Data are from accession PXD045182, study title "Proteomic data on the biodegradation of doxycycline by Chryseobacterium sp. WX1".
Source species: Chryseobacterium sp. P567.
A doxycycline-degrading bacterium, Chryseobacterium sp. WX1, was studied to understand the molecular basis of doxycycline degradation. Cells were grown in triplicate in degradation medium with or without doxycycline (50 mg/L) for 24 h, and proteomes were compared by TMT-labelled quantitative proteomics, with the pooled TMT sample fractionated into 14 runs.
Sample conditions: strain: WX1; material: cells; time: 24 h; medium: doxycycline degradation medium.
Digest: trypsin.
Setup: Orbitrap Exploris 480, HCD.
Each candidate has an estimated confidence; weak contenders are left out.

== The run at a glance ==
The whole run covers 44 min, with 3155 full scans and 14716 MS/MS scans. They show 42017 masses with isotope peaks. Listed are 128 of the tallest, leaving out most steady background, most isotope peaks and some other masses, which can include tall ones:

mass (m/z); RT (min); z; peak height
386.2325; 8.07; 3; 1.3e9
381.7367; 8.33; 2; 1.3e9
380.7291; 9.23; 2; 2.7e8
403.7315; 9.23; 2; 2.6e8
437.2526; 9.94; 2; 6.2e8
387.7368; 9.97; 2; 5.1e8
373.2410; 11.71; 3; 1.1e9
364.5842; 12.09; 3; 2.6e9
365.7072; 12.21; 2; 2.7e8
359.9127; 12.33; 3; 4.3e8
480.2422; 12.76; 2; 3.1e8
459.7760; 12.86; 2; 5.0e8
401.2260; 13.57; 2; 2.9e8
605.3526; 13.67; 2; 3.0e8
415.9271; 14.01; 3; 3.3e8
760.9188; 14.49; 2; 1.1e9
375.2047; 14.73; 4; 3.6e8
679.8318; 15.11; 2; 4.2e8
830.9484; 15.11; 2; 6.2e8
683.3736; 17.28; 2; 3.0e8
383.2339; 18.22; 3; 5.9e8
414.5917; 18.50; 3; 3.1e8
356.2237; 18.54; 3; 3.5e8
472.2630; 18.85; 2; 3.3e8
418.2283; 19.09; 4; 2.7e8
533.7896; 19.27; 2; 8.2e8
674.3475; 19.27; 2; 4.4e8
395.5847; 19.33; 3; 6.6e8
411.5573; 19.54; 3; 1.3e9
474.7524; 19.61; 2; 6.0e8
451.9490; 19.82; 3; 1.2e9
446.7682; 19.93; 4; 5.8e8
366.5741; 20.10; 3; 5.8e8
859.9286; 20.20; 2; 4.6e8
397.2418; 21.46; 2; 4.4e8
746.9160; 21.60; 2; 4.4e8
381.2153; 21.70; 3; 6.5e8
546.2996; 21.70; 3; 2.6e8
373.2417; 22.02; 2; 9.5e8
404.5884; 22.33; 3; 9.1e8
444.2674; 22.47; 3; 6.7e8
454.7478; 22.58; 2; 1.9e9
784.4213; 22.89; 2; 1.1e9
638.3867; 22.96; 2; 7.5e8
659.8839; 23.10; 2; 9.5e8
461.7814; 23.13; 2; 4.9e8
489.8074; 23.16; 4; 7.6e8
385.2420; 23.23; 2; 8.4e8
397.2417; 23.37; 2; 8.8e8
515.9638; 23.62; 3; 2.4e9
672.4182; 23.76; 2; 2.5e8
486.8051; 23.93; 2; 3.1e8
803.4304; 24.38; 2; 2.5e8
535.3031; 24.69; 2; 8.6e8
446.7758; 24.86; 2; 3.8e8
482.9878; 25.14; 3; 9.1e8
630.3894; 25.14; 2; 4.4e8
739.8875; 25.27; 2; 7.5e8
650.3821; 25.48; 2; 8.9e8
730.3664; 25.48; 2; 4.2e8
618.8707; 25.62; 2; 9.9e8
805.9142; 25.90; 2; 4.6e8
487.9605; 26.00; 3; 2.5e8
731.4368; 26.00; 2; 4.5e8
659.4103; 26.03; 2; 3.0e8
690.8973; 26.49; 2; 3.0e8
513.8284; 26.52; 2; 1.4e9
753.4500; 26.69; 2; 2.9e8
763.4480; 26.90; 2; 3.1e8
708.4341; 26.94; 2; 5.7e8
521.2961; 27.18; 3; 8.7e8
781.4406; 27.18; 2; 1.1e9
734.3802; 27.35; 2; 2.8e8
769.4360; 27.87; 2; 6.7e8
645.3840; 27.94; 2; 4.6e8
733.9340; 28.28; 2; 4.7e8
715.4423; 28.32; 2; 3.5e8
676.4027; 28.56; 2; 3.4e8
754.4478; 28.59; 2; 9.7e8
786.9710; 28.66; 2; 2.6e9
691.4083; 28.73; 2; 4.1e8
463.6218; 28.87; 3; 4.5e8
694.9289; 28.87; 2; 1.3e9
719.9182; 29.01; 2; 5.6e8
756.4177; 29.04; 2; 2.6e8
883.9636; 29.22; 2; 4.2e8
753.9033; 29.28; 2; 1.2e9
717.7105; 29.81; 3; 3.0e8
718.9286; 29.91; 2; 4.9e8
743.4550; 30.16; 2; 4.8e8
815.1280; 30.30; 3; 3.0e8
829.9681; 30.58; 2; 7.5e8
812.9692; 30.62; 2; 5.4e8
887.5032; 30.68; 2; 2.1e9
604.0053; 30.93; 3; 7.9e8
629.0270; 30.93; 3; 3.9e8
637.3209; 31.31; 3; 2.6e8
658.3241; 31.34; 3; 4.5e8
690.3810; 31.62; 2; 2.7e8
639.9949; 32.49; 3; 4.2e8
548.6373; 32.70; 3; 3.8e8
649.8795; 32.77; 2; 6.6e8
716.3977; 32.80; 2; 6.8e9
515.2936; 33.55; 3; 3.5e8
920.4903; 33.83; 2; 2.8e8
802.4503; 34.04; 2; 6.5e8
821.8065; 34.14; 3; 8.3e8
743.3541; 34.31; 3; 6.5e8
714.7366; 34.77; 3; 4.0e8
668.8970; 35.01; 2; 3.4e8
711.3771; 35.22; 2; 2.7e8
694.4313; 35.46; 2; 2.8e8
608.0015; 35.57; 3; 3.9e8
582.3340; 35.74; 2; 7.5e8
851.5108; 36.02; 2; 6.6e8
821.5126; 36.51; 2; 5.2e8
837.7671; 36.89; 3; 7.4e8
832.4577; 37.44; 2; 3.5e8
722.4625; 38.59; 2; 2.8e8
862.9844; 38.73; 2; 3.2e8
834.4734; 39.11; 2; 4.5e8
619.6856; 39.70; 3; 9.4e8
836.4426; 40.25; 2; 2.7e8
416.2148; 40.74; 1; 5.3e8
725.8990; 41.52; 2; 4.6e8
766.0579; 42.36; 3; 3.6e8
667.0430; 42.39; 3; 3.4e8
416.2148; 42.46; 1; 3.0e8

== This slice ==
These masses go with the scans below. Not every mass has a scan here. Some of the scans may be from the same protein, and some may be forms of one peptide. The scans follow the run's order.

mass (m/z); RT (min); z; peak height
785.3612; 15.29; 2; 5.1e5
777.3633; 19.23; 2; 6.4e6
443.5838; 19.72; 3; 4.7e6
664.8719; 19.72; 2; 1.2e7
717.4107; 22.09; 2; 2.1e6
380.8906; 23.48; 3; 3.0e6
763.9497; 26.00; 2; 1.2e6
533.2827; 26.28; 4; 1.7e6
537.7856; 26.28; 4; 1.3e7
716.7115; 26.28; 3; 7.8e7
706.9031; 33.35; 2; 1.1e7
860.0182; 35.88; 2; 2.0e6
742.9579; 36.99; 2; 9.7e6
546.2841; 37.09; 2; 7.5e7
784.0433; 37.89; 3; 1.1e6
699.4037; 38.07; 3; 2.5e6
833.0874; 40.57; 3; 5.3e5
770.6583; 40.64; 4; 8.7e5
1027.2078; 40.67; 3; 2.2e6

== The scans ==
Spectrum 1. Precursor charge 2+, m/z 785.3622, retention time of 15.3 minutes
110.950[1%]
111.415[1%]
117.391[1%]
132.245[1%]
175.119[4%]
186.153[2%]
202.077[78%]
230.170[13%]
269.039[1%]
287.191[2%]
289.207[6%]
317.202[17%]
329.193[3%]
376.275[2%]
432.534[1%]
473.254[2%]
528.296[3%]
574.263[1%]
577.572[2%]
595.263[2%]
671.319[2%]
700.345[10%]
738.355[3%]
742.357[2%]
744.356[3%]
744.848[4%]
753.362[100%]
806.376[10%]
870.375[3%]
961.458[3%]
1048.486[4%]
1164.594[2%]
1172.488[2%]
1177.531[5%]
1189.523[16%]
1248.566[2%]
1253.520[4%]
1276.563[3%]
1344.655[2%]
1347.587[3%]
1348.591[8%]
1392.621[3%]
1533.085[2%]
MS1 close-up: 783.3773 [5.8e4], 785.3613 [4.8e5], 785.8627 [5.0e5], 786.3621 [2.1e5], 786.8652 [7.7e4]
Marked peaks: {"y1": 175.119, "y7": 870.375, "y11": 1253.520, "b1": 317.202, "b3": 528.296, "b5": 700.345, "b7": 961.458, "b8": 1048.486, "b9": 1177.531, "b10": 1248.566, "y3-CH4SO": 329.193, "y7-CH4SO": 806.376, "y11-CH4SO": 1189.523, "a1": 289.207, "prec-CH4SO++": 753.362, "cleaved tag": 230.170}
Peptide: (tmt)-SPNGDFNSEAM(ox)R, probability 99%

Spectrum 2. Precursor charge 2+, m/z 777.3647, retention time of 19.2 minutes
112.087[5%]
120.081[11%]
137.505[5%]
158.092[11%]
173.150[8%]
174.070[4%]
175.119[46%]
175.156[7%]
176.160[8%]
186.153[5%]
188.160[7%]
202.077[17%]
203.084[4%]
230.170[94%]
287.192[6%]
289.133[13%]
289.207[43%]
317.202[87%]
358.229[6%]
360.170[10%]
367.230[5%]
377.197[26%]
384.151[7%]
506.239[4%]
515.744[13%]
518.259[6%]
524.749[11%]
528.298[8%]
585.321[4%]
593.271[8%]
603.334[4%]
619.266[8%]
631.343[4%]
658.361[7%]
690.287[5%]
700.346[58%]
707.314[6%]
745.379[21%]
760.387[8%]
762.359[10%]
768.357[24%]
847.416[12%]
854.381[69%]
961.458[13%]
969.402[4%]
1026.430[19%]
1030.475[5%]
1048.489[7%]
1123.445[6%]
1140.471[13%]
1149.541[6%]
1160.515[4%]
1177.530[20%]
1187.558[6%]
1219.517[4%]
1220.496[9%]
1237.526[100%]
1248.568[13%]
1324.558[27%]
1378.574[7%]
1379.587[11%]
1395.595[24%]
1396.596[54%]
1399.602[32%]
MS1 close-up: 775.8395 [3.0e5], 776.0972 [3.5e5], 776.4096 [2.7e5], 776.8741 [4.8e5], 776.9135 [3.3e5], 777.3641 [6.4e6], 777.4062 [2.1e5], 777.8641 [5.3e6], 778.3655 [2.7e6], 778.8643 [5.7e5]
Relative to scan 1, this peptide measures about 16.00 Da lighter. Shared peaks include that scan's b1, b3, b5, b7, b8, b9, b10 and y1. Moved by the same mass: that scan's y7 to 854.381, y11 to 1237.526.
Marked peaks: {"y1": 175.119, "y3": 377.197, "y4": 506.239, "y5": 593.271, "y6": 707.314, "y7": 854.381, "y8": 969.402, "y9": 1026.430, "y10": 1140.471, "y11": 1237.526, "y11++": 619.266, "b1": 317.202, "b3": 528.298, "b4": 585.321, "b5": 700.346, "b6": 847.416, "b7": 961.458, "b8": 1048.489, "b9": 1177.530, "b10": 1248.568, "y1-NH3": 158.092, "y2-NH3": 289.133, "y3-NH3": 360.170, "y6-NH3": 690.287, "y10-NH3": 1123.445, "y11-H2O": 1219.517, "y11-NH3": 1220.496, "b8-H2O": 1030.475, "b9-NH3": 1160.515, "a1": 289.207, "a9": 1149.541, "prec-H2O++": 768.357, "internal-AM": 203.084, "internal-PNGD": 384.151, "R-NH3 immonium": 112.087, "F immonium": 120.081, "cleaved tag": 230.170}
Peptide: (tmt)-SPNGDFNSEAMR, probability 99%

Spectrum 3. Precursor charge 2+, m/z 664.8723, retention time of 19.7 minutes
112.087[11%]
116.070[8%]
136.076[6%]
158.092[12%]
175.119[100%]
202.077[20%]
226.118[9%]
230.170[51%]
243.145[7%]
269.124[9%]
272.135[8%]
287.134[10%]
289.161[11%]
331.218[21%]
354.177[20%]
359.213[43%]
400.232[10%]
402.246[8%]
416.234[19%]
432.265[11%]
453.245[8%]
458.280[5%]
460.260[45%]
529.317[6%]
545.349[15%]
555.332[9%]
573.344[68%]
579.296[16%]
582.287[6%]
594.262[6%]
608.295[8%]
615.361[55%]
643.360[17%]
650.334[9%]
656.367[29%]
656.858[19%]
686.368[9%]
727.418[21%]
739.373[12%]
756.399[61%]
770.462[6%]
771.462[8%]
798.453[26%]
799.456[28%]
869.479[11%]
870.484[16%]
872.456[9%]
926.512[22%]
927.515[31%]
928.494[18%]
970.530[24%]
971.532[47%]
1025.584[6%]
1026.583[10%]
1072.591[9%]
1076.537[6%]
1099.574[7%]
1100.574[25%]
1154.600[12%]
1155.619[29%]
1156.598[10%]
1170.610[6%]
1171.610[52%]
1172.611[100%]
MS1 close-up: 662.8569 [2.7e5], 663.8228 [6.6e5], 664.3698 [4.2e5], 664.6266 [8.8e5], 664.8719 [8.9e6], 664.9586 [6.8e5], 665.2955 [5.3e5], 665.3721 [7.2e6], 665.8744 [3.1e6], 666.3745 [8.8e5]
Marked peaks: {"y1": 175.119, "y7": 756.399, "y8": 869.479, "y9": 970.530, "b1": 359.213, "b2": 460.260, "b3": 573.344, "b5": 727.418, "b6": 798.453, "b7": 926.512, "b8": 1025.584, "y1-NH3": 158.092, "y2-NH3": 287.134, "y7-NH3": 739.373, "b3-H2O": 555.332, "a1": 331.218, "a2": 432.265, "a3": 545.349, "a6": 770.462, "internal-PGA": 226.118, "internal-PGAQ": 354.177, "internal-PGAQV": 453.245, "internal-PGAQVE": 582.287, "R-NH3 immonium": 112.087, "cleaved tag": 230.170}
Peptide: (tmt)-ETLPGAQVER, probability 99%

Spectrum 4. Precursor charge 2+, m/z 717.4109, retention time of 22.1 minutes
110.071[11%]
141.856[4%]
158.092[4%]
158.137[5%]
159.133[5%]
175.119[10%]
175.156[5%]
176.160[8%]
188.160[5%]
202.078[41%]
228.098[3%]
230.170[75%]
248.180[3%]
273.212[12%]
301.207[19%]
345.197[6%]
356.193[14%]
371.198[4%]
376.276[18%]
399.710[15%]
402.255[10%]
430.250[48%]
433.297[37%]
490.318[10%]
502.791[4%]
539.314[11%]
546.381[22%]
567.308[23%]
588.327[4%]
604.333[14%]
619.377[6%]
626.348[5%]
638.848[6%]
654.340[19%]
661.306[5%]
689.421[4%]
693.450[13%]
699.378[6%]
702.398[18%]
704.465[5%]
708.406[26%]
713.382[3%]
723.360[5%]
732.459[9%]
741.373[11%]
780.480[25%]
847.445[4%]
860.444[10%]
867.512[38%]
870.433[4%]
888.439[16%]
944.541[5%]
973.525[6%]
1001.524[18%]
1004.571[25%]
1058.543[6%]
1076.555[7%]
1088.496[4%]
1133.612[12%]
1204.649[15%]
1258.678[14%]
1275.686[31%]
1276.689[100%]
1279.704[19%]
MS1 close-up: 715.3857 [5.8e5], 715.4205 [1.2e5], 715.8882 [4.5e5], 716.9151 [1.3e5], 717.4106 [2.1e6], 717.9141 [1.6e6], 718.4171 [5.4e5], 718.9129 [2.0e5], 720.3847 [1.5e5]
Marked peaks: {"y1": 376.276, "y2": 433.297, "y3": 546.381, "y4": 693.450, "y5": 780.480, "y6": 867.512, "y7": 1004.571, "y7++": 502.791, "y8": 1133.612, "b1": 301.207, "b2": 430.250, "b3": 567.308, "b4": 654.340, "b5": 741.373, "b6": 888.439, "b7": 1001.524, "b8": 1058.543, "b5-H2O": 723.360, "b6-H2O": 870.433, "a1": 273.212, "a2": 402.255, "a3": 539.314, "a4": 626.348, "a5": 713.382, "a6": 860.444, "a7": 973.525, "prec-H2O++": 708.406, "H immonium": 110.071, "cleaved tag": 230.170}
Peptide: (tmt)-AEHSSFLGK(tmt), probability 99%

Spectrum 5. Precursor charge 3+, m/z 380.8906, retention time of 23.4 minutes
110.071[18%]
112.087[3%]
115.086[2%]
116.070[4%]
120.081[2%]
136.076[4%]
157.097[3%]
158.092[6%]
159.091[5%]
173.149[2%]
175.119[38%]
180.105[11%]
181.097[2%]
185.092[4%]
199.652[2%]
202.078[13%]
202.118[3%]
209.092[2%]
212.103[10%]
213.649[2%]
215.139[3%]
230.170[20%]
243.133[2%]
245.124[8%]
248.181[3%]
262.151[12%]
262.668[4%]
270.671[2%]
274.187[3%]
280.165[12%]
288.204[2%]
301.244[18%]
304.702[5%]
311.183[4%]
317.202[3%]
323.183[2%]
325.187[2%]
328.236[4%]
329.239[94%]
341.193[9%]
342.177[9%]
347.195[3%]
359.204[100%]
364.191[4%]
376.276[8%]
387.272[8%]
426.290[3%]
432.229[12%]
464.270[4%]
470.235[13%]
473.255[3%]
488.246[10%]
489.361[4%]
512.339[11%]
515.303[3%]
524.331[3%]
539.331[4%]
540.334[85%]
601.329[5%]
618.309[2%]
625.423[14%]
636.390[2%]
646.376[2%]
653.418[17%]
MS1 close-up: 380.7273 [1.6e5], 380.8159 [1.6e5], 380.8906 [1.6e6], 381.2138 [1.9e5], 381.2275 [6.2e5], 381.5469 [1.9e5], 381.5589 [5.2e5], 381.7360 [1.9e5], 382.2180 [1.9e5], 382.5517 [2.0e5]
Marked peaks: {"y1": 175.119, "y2": 262.151, "y3": 359.204, "y3++": 180.105, "y4": 488.246, "y5": 601.329, "b1": 329.239, "b2": 426.290, "b3": 540.334, "b4": 653.418, "y1-NH3": 158.092, "y2-NH3": 245.124, "y3-H2O": 341.193, "y3-NH3": 342.177, "y4-H2O": 470.235, "b4-NH3": 636.390, "a1": 301.244, "a3": 512.339, "a4": 625.423, "internal-PS-CO": 157.097, "internal-PS": 185.092, "internal-PN": 212.103, "internal-LE-CO": 215.139, "internal-LE": 243.133, "internal-PNL": 325.187, "R-NH3 immonium": 112.087, "cleaved tag": 230.170}
Peptide: (tmt)-VPNLEPSR, probability 99%

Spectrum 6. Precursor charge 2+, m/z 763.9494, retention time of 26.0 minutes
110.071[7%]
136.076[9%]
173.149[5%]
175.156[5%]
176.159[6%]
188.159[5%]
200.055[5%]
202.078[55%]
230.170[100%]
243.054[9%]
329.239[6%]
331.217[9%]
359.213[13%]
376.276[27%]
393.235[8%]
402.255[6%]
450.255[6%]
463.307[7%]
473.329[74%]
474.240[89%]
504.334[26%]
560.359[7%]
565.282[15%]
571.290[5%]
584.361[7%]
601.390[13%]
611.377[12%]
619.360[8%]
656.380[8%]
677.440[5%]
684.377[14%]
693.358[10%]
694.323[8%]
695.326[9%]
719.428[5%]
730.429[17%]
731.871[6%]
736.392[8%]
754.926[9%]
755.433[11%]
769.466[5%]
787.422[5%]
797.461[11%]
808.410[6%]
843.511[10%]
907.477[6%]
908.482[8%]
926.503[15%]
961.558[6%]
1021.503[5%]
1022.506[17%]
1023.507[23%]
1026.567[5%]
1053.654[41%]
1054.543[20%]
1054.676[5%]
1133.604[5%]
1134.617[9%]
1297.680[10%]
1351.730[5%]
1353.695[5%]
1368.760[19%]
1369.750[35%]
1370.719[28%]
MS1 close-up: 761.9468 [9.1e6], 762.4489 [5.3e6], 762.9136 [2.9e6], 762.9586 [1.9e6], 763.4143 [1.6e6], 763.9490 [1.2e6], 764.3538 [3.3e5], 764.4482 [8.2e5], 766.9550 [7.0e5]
Marked peaks: {"y1": 376.276, "y2": 473.329, "y3": 601.390, "y4": 730.429, "y5": 843.511, "y7": 1053.654, "b1": 359.213, "b2": 474.240, "b3": 571.290, "b4": 684.377, "b5": 797.461, "b6": 926.503, "y3-NH3": 584.361, "b8-H2O": 1133.604, "a1": 331.217, "a4": 656.380, "a5": 769.466, "prec-NH3++": 755.433, "cleaved tag": 230.170}
Peptide: (tmt)-EDPIIEQPK(tmt), probability 90%

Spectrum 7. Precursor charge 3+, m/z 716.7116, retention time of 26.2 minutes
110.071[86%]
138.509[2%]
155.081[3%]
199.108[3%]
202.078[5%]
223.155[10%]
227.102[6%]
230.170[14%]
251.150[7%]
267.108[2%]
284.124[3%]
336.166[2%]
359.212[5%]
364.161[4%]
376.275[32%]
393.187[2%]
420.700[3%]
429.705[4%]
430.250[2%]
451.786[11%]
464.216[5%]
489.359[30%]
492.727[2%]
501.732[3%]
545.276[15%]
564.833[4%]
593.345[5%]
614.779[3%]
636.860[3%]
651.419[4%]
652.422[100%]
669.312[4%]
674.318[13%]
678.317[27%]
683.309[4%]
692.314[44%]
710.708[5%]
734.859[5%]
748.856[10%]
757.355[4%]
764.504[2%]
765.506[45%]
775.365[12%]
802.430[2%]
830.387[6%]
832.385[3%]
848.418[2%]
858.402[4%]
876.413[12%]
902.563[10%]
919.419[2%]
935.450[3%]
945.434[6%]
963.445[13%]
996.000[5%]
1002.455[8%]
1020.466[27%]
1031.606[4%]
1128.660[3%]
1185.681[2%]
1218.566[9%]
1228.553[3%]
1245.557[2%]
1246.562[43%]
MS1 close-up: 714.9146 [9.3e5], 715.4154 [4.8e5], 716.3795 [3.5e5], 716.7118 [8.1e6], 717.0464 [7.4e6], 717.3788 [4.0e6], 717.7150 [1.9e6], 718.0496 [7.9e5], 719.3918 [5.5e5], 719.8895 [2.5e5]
Marked peaks: {"y1": 376.275, "y2": 489.359, "y3": 652.422, "y4": 765.506, "y5": 902.563, "y5++": 451.786, "y6": 1031.606, "y7": 1128.660, "y7++": 564.833, "y8": 1185.681, "y8++": 593.345, "y9++": 636.860, "y12++": 802.430, "b1": 359.212, "b2": 430.250, "b3": 545.276, "b4": 674.318, "b5": 775.365, "b6": 876.413, "b7": 963.445, "b8": 1020.466, "b10": 1246.562, "b11++": 692.314, "b12++": 748.856, "b13++": 830.387, "b5-H2O": 757.355, "b6-H2O": 858.402, "b7-H2O": 945.434, "b8-H2O": 1002.455, "b10-H2O": 1228.553, "b11-H2O++": 683.309, "a6": 848.418, "a7": 935.450, "a10": 1218.566, "prec-H2O+++": 710.708, "internal-GP": 155.081, "internal-PE-CO": 199.108, "internal-HI-CO": 223.155, "internal-PE": 227.102, "internal-HI": 251.150, "internal-EH": 267.108, "internal-GPE": 284.124, "internal-PEH": 364.161, "H immonium": 110.071, "cleaved tag": 230.170}
Peptide: (tmt)-EADETTSGPEHIYLK(tmt), probability 99%

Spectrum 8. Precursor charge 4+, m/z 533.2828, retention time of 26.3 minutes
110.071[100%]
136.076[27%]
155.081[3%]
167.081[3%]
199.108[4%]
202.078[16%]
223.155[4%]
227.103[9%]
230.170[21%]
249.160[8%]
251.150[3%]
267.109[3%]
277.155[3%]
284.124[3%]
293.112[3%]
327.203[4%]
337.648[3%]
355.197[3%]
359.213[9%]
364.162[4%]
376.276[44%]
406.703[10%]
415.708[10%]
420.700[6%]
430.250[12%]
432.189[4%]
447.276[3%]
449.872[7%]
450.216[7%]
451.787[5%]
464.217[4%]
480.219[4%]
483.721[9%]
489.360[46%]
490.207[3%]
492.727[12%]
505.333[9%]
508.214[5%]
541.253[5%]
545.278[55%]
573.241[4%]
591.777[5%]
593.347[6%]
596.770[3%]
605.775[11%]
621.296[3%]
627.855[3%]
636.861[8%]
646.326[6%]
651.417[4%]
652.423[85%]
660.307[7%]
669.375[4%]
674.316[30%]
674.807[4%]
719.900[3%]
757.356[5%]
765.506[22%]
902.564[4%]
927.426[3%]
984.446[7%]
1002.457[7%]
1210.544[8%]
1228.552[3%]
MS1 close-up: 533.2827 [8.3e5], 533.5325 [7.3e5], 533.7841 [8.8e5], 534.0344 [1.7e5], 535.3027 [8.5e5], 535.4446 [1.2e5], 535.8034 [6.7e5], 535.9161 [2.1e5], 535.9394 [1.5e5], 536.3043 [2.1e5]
Marked peaks: {"y1": 376.276, "y2": 489.360, "y3": 652.423, "y4": 765.506, "y5": 902.564, "y5++": 451.787, "y8++": 593.347, "y9++": 636.861, "b1": 359.213, "b2": 430.250, "b3": 545.278, "b4": 674.316, "b5": 757.356, "b8": 1002.457, "b10": 1228.552, "y9-H2O++": 627.855, "y11-H2O++": 719.900, "b7-H2O": 927.426, "b8-H2O": 984.446, "b10-H2O": 1210.544, "a4": 646.326, "internal-GP": 155.081, "internal-PE-CO": 199.108, "internal-HI-CO": 223.155, "internal-PE": 227.103, "internal-IY-CO": 249.160, "internal-HI": 251.150, "internal-EH": 267.109, "internal-IY": 277.155, "internal-GPE": 284.124, "internal-PEH": 364.162, "H immonium": 110.071, "Y immonium": 136.076, "cleaved tag": 230.170}
Peptide: (tmt)-EADET(-h2o)TSGPEHIYLK(tmt), probability 40%; else (tmt)-EADETT(-h2o)SGPEHIYLK(tmt), probability 30%; else (tmt)-EADETTS(-h2o)GPEHIYLK(tmt), probability 15%

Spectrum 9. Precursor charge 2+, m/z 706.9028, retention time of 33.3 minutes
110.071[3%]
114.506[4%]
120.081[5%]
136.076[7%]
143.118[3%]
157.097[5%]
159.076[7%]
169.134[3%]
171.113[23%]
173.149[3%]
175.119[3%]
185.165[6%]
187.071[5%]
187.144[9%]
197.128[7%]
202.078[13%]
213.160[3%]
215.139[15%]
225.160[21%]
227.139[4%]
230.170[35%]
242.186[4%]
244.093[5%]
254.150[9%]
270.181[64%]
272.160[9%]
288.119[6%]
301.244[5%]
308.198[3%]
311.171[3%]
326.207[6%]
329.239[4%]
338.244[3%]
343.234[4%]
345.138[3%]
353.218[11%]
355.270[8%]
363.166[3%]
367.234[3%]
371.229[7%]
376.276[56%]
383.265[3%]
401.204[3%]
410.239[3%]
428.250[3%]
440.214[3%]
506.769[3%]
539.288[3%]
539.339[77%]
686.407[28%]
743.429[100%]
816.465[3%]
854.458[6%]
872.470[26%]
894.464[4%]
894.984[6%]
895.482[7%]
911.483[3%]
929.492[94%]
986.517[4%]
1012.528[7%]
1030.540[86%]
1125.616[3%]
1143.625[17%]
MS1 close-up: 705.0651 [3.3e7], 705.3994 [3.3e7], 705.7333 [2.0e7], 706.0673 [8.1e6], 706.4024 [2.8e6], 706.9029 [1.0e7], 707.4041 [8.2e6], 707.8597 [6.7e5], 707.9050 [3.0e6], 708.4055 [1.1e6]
Marked peaks: {"y1": 376.276, "y2": 539.339, "y3": 686.407, "y4": 743.429, "y5": 872.470, "y6": 929.492, "y7": 1030.540, "y8": 1143.625, "b2": 171.113, "b3": 270.181, "b4": 383.265, "y5-H2O": 854.458, "y6-H2O": 911.483, "y7-H2O": 1012.528, "y7-H2O++": 506.769, "y8-H2O": 1125.616, "a2": 143.118, "a3": 242.186, "a4": 355.270, "internal-GV": 157.097, "internal-TG": 159.076, "internal-VL-CO": 185.165, "internal-GE": 187.071, "internal-LT-CO": 187.144, "internal-LT-H2O": 197.128, "internal-VL": 213.160, "internal-LT": 215.139, "internal-GEG": 244.093, "internal-LTG-H2O": 254.150, "internal-LTG": 272.160, "internal-TGE": 288.119, "internal-TGEG": 345.138, "internal-GVLT": 371.229, "internal-LTGE": 401.204, "F immonium": 120.081, "Y immonium": 136.076, "cleaved tag": 230.170}
Peptide: LGVLTGEGFYK(tmt), probability 99%

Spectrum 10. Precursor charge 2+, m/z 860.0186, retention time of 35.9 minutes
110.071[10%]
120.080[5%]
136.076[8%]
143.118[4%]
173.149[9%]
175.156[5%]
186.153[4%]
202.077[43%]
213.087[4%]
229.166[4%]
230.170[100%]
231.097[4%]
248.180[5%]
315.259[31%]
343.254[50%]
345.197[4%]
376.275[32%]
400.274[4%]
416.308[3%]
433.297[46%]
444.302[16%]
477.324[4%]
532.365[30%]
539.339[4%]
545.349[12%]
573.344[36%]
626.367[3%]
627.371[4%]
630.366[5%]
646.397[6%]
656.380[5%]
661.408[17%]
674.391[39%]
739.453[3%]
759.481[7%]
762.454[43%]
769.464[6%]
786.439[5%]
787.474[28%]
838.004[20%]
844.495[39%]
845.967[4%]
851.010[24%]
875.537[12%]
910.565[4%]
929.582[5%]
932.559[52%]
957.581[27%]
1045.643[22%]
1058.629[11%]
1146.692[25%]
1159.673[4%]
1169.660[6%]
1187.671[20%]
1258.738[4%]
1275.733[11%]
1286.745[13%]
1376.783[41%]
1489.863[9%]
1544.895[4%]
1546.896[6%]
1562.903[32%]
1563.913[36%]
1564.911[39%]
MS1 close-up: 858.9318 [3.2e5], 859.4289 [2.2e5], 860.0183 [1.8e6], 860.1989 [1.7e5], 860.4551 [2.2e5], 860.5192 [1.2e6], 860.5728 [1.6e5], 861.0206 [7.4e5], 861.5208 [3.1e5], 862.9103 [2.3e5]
Marked peaks: {"y1": 376.275, "y2": 433.297, "y3": 532.365, "y4": 661.408, "y5": 762.454, "y6": 875.537, "y7": 932.559, "y8": 1045.643, "y9": 1146.692, "y10": 1275.733, "y11": 1376.783, "b1": 343.254, "b2": 444.302, "b3": 573.344, "b4": 674.391, "b5": 787.474, "b6": 844.495, "b7": 957.581, "b8": 1058.629, "b9": 1187.671, "b10": 1286.745, "b4-H2O": 656.380, "b5-H2O": 769.464, "b9-H2O": 1169.660, "a1": 315.259, "a2": 416.308, "a3": 545.349, "a4": 646.397, "a5": 759.481, "a7": 929.582, "a9": 1159.673, "a10": 1258.738, "prec-H2O++": 851.010, "internal-TE-H2O": 213.087, "internal-TE": 231.097, "cleaved tag": 230.170}
Peptide: (tmt)-ITETLGITEVGK(tmt), probability 99%

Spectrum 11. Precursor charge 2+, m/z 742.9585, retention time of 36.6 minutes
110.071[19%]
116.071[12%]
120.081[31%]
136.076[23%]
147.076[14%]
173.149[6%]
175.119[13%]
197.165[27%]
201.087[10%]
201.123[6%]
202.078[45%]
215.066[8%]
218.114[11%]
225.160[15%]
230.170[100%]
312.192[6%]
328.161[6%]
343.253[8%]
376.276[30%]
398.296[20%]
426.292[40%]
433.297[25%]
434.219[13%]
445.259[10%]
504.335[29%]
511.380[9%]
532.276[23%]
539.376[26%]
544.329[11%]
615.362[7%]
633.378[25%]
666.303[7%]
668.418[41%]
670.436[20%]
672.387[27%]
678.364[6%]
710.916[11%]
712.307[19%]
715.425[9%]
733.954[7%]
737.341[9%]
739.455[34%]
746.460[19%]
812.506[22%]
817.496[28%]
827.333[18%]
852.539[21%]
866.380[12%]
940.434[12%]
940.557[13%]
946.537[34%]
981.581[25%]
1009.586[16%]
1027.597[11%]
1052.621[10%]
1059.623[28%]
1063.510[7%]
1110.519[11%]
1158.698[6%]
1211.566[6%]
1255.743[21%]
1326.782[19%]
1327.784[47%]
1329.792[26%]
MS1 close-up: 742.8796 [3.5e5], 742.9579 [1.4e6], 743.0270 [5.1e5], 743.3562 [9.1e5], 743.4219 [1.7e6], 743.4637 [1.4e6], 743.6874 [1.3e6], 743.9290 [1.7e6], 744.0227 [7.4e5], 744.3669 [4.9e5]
Marked peaks: {"y1": 376.276, "y2": 433.297, "y3": 504.335, "y4": 633.378, "y5": 746.460, "y6": 817.496, "y7": 946.537, "y8": 1059.623, "y9": 1158.698, "b2": 426.292, "b3": 539.376, "b4": 668.418, "b5": 739.455, "b6": 852.539, "b7": 981.581, "b8": 1052.621, "y4-H2O": 615.362, "a2": 398.296, "a3": 511.380, "prec-H2O++": 733.954, "cleaved tag": 230.170}
Peptide: (tmt)-PVIEAIEAGK(tmt), probability 99%

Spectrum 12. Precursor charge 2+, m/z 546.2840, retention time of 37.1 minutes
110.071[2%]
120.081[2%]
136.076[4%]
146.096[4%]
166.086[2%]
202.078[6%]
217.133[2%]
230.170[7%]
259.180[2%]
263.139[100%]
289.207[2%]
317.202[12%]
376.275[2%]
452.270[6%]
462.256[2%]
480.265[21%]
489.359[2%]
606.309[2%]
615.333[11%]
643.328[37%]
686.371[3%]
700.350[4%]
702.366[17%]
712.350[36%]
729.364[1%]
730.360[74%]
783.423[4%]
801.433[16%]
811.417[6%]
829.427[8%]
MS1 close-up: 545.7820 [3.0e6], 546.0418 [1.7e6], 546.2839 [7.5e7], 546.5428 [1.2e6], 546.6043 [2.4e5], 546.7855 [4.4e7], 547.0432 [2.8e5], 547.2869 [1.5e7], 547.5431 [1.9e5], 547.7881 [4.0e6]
Marked peaks: {"y1": 166.086, "y2": 263.139, "b1": 317.202, "b2": 480.265, "b3": 643.328, "b4": 730.360, "b5": 829.427, "b2-H2O": 462.256, "b4-H2O": 712.350, "b5-H2O": 811.417, "a1": 289.207, "a2": 452.270, "a3": 615.333, "a4": 702.366, "a5": 801.433, "F immonium": 120.081, "Y immonium": 136.076, "cleaved tag": 230.170}
Peptide: (tmt)-SYYSVPF, probability 99%

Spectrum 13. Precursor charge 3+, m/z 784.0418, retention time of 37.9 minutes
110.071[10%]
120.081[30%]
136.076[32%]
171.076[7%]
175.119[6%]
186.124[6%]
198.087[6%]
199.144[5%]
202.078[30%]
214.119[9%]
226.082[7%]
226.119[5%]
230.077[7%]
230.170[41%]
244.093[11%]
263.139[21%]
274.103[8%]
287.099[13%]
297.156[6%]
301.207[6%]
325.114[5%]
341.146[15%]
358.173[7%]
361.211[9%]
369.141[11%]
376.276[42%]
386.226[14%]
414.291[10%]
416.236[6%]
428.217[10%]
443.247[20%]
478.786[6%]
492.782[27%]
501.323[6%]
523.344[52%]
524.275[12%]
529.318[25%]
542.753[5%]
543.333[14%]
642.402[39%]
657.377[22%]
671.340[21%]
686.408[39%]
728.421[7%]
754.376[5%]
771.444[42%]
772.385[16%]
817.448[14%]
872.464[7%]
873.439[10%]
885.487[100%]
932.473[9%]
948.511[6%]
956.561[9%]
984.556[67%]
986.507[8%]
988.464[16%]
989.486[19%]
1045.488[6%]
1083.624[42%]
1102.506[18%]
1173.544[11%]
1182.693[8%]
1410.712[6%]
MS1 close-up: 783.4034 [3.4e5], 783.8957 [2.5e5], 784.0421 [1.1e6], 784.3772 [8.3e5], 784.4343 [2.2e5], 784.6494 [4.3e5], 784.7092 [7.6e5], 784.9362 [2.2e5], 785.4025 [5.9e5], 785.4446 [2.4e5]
Marked peaks: {"y1": 376.276, "y2": 523.344, "y3": 686.408, "y4": 817.448, "y5": 932.473, "b1": 361.211, "b2": 524.275, "b3": 671.340, "b4": 772.385, "b5": 873.439, "b6": 988.464, "b7": 1045.488, "b8": 1102.506, "b9": 1173.544, "b4-H2O": 754.376, "internal-N(deam)GG": 230.077, "internal-TN(deam)G": 274.103, "F immonium": 120.081, "Y immonium": 136.076, "cleaved tag": 230.170}
Peptide: (tmt)-MYFTTN(deam)GGASTGN(deam)MYFK(tmt), probability 99%

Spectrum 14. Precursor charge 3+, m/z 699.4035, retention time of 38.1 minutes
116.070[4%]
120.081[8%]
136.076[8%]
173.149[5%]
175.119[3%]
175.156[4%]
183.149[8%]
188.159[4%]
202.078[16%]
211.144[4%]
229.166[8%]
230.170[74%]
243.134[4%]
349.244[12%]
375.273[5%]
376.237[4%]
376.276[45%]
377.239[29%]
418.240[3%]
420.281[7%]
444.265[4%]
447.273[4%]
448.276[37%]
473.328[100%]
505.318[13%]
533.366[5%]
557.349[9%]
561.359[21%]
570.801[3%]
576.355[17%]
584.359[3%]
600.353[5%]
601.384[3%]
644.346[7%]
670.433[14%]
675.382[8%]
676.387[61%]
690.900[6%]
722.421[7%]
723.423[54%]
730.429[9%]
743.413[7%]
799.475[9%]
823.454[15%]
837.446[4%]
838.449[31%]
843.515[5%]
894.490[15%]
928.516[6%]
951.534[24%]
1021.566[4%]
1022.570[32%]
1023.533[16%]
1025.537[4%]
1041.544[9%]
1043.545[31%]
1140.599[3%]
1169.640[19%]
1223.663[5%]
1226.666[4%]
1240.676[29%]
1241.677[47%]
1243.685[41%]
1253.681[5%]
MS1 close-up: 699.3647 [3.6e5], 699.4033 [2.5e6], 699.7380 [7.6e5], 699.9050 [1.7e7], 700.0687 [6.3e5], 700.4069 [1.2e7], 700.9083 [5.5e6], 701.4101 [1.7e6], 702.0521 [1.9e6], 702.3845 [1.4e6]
Against scan 6, the neutral mass is about 569.30 Da heavier. Recurring here: that scan's y1, y2, y3, y4 and y5. Shifted by that mass: scan 6's b1 to 928.516 (b6 here), b2 to 1043.545 (b7 here), b3 to 1140.599 (b8 here), b4 to 1253.681 (b9 here).
Marked peaks: {"y1": 376.276, "y2": 473.328, "y3": 601.384, "y4": 730.429, "y5": 843.515, "b2": 444.265, "b3": 557.349, "b4": 670.433, "b5": 799.475, "b6": 928.516, "b7": 1043.545, "b8": 1140.599, "b9": 1253.681, "y3-NH3": 584.359, "b7-H2O": 1025.537, "cleaved tag": 230.170}
Peptide: (tmt)-VDIIEEDPIIEQPK(tmt), probability 99%

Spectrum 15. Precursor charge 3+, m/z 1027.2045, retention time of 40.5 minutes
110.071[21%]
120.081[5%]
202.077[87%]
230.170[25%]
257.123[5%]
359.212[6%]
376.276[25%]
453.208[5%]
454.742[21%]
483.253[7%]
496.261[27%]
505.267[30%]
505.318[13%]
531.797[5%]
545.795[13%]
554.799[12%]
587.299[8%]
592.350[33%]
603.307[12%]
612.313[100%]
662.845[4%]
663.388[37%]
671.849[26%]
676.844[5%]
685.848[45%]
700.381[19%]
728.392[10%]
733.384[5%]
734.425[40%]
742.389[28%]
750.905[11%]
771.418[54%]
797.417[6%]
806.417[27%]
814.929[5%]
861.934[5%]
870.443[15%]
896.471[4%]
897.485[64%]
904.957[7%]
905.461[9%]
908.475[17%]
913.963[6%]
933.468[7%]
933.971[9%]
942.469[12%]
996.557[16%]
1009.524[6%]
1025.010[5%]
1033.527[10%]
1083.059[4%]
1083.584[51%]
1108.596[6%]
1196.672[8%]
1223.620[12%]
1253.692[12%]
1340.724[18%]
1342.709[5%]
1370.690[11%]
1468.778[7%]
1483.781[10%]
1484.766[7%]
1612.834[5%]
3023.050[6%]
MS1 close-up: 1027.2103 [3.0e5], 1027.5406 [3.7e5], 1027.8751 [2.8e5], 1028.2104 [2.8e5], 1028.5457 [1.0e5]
Marked peaks: {"y1": 376.276, "y2": 505.318, "y3": 592.350, "y4": 663.388, "y5": 734.425, "y6": 897.485, "y7": 996.557, "y8": 1083.584, "y9": 1196.672, "y10": 1253.692, "y11": 1340.724, "y12": 1468.778, "b1": 359.212, "b3": 587.299, "b4": 700.381, "b5": 771.418, "b6": 908.475, "b6++": 454.742, "b7": 1009.524, "b7++": 505.267, "b8": 1108.596, "b8++": 554.799, "b9": 1223.620, "b9++": 612.313, "b10": 1370.690, "b10++": 685.848, "b11": 1483.781, "b11++": 742.389, "b12++": 806.417, "b13++": 870.443, "b14++": 913.963, "b15++": 942.469, "b7-H2O++": 496.261, "b8-H2O++": 545.795, "b9-H2O++": 603.307, "b10-H2O++": 676.844, "b11-H2O++": 733.384, "b12-H2O++": 797.417, "b13-NH3++": 861.934, "b14-H2O++": 904.957, "b15-H2O++": 933.468, "b17-H2O++": 1033.527, "b18-H2O++": 1083.059, "internal-QQ": 257.123, "internal-HTVD": 453.208, "H immonium": 110.071, "F immonium": 120.081, "cleaved tag": 230.170, "b14-H2O++ M+1": 905.461, "b15-H2O++ M+1": 933.971}
Peptide: (tmt)-ENNLAHTVDFLQQSGISVYAASEK(tmt), probability 99%

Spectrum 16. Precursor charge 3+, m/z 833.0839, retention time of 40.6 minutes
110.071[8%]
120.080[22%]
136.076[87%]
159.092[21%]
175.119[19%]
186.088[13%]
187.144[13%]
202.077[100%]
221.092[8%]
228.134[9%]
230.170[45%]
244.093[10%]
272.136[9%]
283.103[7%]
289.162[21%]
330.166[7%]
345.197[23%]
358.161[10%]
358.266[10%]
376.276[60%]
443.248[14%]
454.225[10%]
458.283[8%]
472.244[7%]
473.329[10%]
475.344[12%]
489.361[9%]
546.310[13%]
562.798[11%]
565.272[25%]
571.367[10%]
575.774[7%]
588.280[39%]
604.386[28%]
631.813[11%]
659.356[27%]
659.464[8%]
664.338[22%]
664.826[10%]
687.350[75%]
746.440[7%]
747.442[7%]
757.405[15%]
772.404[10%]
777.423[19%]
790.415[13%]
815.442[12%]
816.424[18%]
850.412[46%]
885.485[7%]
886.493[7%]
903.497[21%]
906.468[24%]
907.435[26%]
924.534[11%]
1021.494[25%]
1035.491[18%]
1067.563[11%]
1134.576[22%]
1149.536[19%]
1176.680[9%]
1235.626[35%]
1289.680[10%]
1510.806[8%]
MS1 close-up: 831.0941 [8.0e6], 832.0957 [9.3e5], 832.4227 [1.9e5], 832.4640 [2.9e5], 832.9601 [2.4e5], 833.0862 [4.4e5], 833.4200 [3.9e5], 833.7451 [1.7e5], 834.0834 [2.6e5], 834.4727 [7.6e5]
Marked peaks: {"y1": 175.119, "y2": 289.162, "y4": 565.272, "y5": 664.338, "y6": 777.423, "y7": 906.468, "y8": 1021.494, "y9": 1134.576, "y10": 1235.626, "b1": 345.197, "b3": 588.280, "b4": 687.350, "b5": 850.412, "b6": 907.435, "b7": 1035.491, "b8": 1149.536, "y2-NH3": 272.136, "a4": 659.356, "internal-GQ": 186.088, "internal-YG": 221.092, "internal-NL": 228.134, "internal-EN": 244.093, "internal-TLD": 330.166, "internal-LDE": 358.161, "internal-LTLD": 443.248, "F immonium": 120.080, "Y immonium": 136.076, "cleaved tag": 230.170}
Peptide: (tmt)-DENVYGQNLTLDEIVFENR, probability 99%

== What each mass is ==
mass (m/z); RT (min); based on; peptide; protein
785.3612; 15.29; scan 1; (tmt)-SPNGDFNSEAM(ox)R; TonB family protein (A0A411DI79)
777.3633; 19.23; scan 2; (tmt)-SPNGDFNSEAMR; TonB family protein (A0A411DI79)
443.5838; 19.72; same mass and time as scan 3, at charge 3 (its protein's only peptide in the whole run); (tmt)-ETLPGAQVER; OmpA family protein (A0A411DQU0) (rests on one peptide)
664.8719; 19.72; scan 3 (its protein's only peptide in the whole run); (tmt)-ETLPGAQVER; OmpA family protein (A0A411DQU0) (rests on one peptide)
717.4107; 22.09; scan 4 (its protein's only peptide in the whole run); (tmt)-AEHSSFLGK(tmt); TonB-dependent receptor (A0A411DS12) (rests on one peptide)
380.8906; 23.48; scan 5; (tmt)-VPNLEPSR; T9SS type A sorting domain-containing protein (A0A411DLN1)
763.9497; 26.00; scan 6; (tmt)-EDPIIEQPK(tmt); TonB family protein (A0A411DI79)
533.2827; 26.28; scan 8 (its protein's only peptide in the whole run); (tmt)-EADET(-h2o)TSGPEHIYLK(tmt) (site uncertain); VOC family protein (A0AAD0YUK6) (rests on one peptide)
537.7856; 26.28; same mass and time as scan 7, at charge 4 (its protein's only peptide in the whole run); (tmt)-EADETTSGPEHIYLK(tmt); VOC family protein (A0AAD0YUK6) (rests on one peptide)
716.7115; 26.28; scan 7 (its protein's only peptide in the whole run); (tmt)-EADETTSGPEHIYLK(tmt); VOC family protein (A0AAD0YUK6) (rests on one peptide)
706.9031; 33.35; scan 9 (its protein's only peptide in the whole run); LGVLTGEGFYK(tmt); 3-hydroxyacyl-CoA dehydrogenase (A0A411DJ02) (rests on one peptide)
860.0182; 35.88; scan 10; (tmt)-ITETLGITEVGK(tmt); T9SS type A sorting domain-containing protein (A0A411DLN1)
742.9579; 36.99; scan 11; (tmt)-PVIEAIEAGK(tmt); rlmB
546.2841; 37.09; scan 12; (tmt)-SYYSVPF; TonB family protein (A0A411DI79)
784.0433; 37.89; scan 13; (tmt)-MYFTTN(deam)GGASTGN(deam)MYFK(tmt); T9SS type A sorting domain-containing protein (A0A411DLN1)
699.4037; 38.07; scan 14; (tmt)-VDIIEEDPIIEQPK(tmt); TonB family protein (A0A411DI79)
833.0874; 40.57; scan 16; (tmt)-DENVYGQNLTLDEIVFENR; TonB family protein (A0A411DI79)
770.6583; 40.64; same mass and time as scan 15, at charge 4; (tmt)-ENNLAHTVDFLQQSGISVYAASEK(tmt); rlmB
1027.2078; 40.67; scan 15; (tmt)-ENNLAHTVDFLQQSGISVYAASEK(tmt); rlmB

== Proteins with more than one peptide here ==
- Scans 1, 2, 6, 12, 14 and 16: 5 peptides of TonB family protein (EU348_01930, A0A411DI79, Chryseobacterium indologenes). These scans cover residues 3-21, 78-91, 238-249 and 269-275 of its 280 residues.
- Scans 5, 10 and 13: 3 peptides of T9SS type A sorting domain-containing protein (EU348_08870, A0A411DLN1, Chryseobacterium indologenes). These scans cover residues 217-224, 312-328 and 332-343 of its 430 residues.
- Scans 11 and 15: 2 peptides of 23S rRNA (Guanosine(2251)-2'-O)-methyltransferase RlmB (rlmB, A0A411DJB4, Chryseobacterium indologenes). These scans cover residues 11-20 and 154-177 of its 249 residues.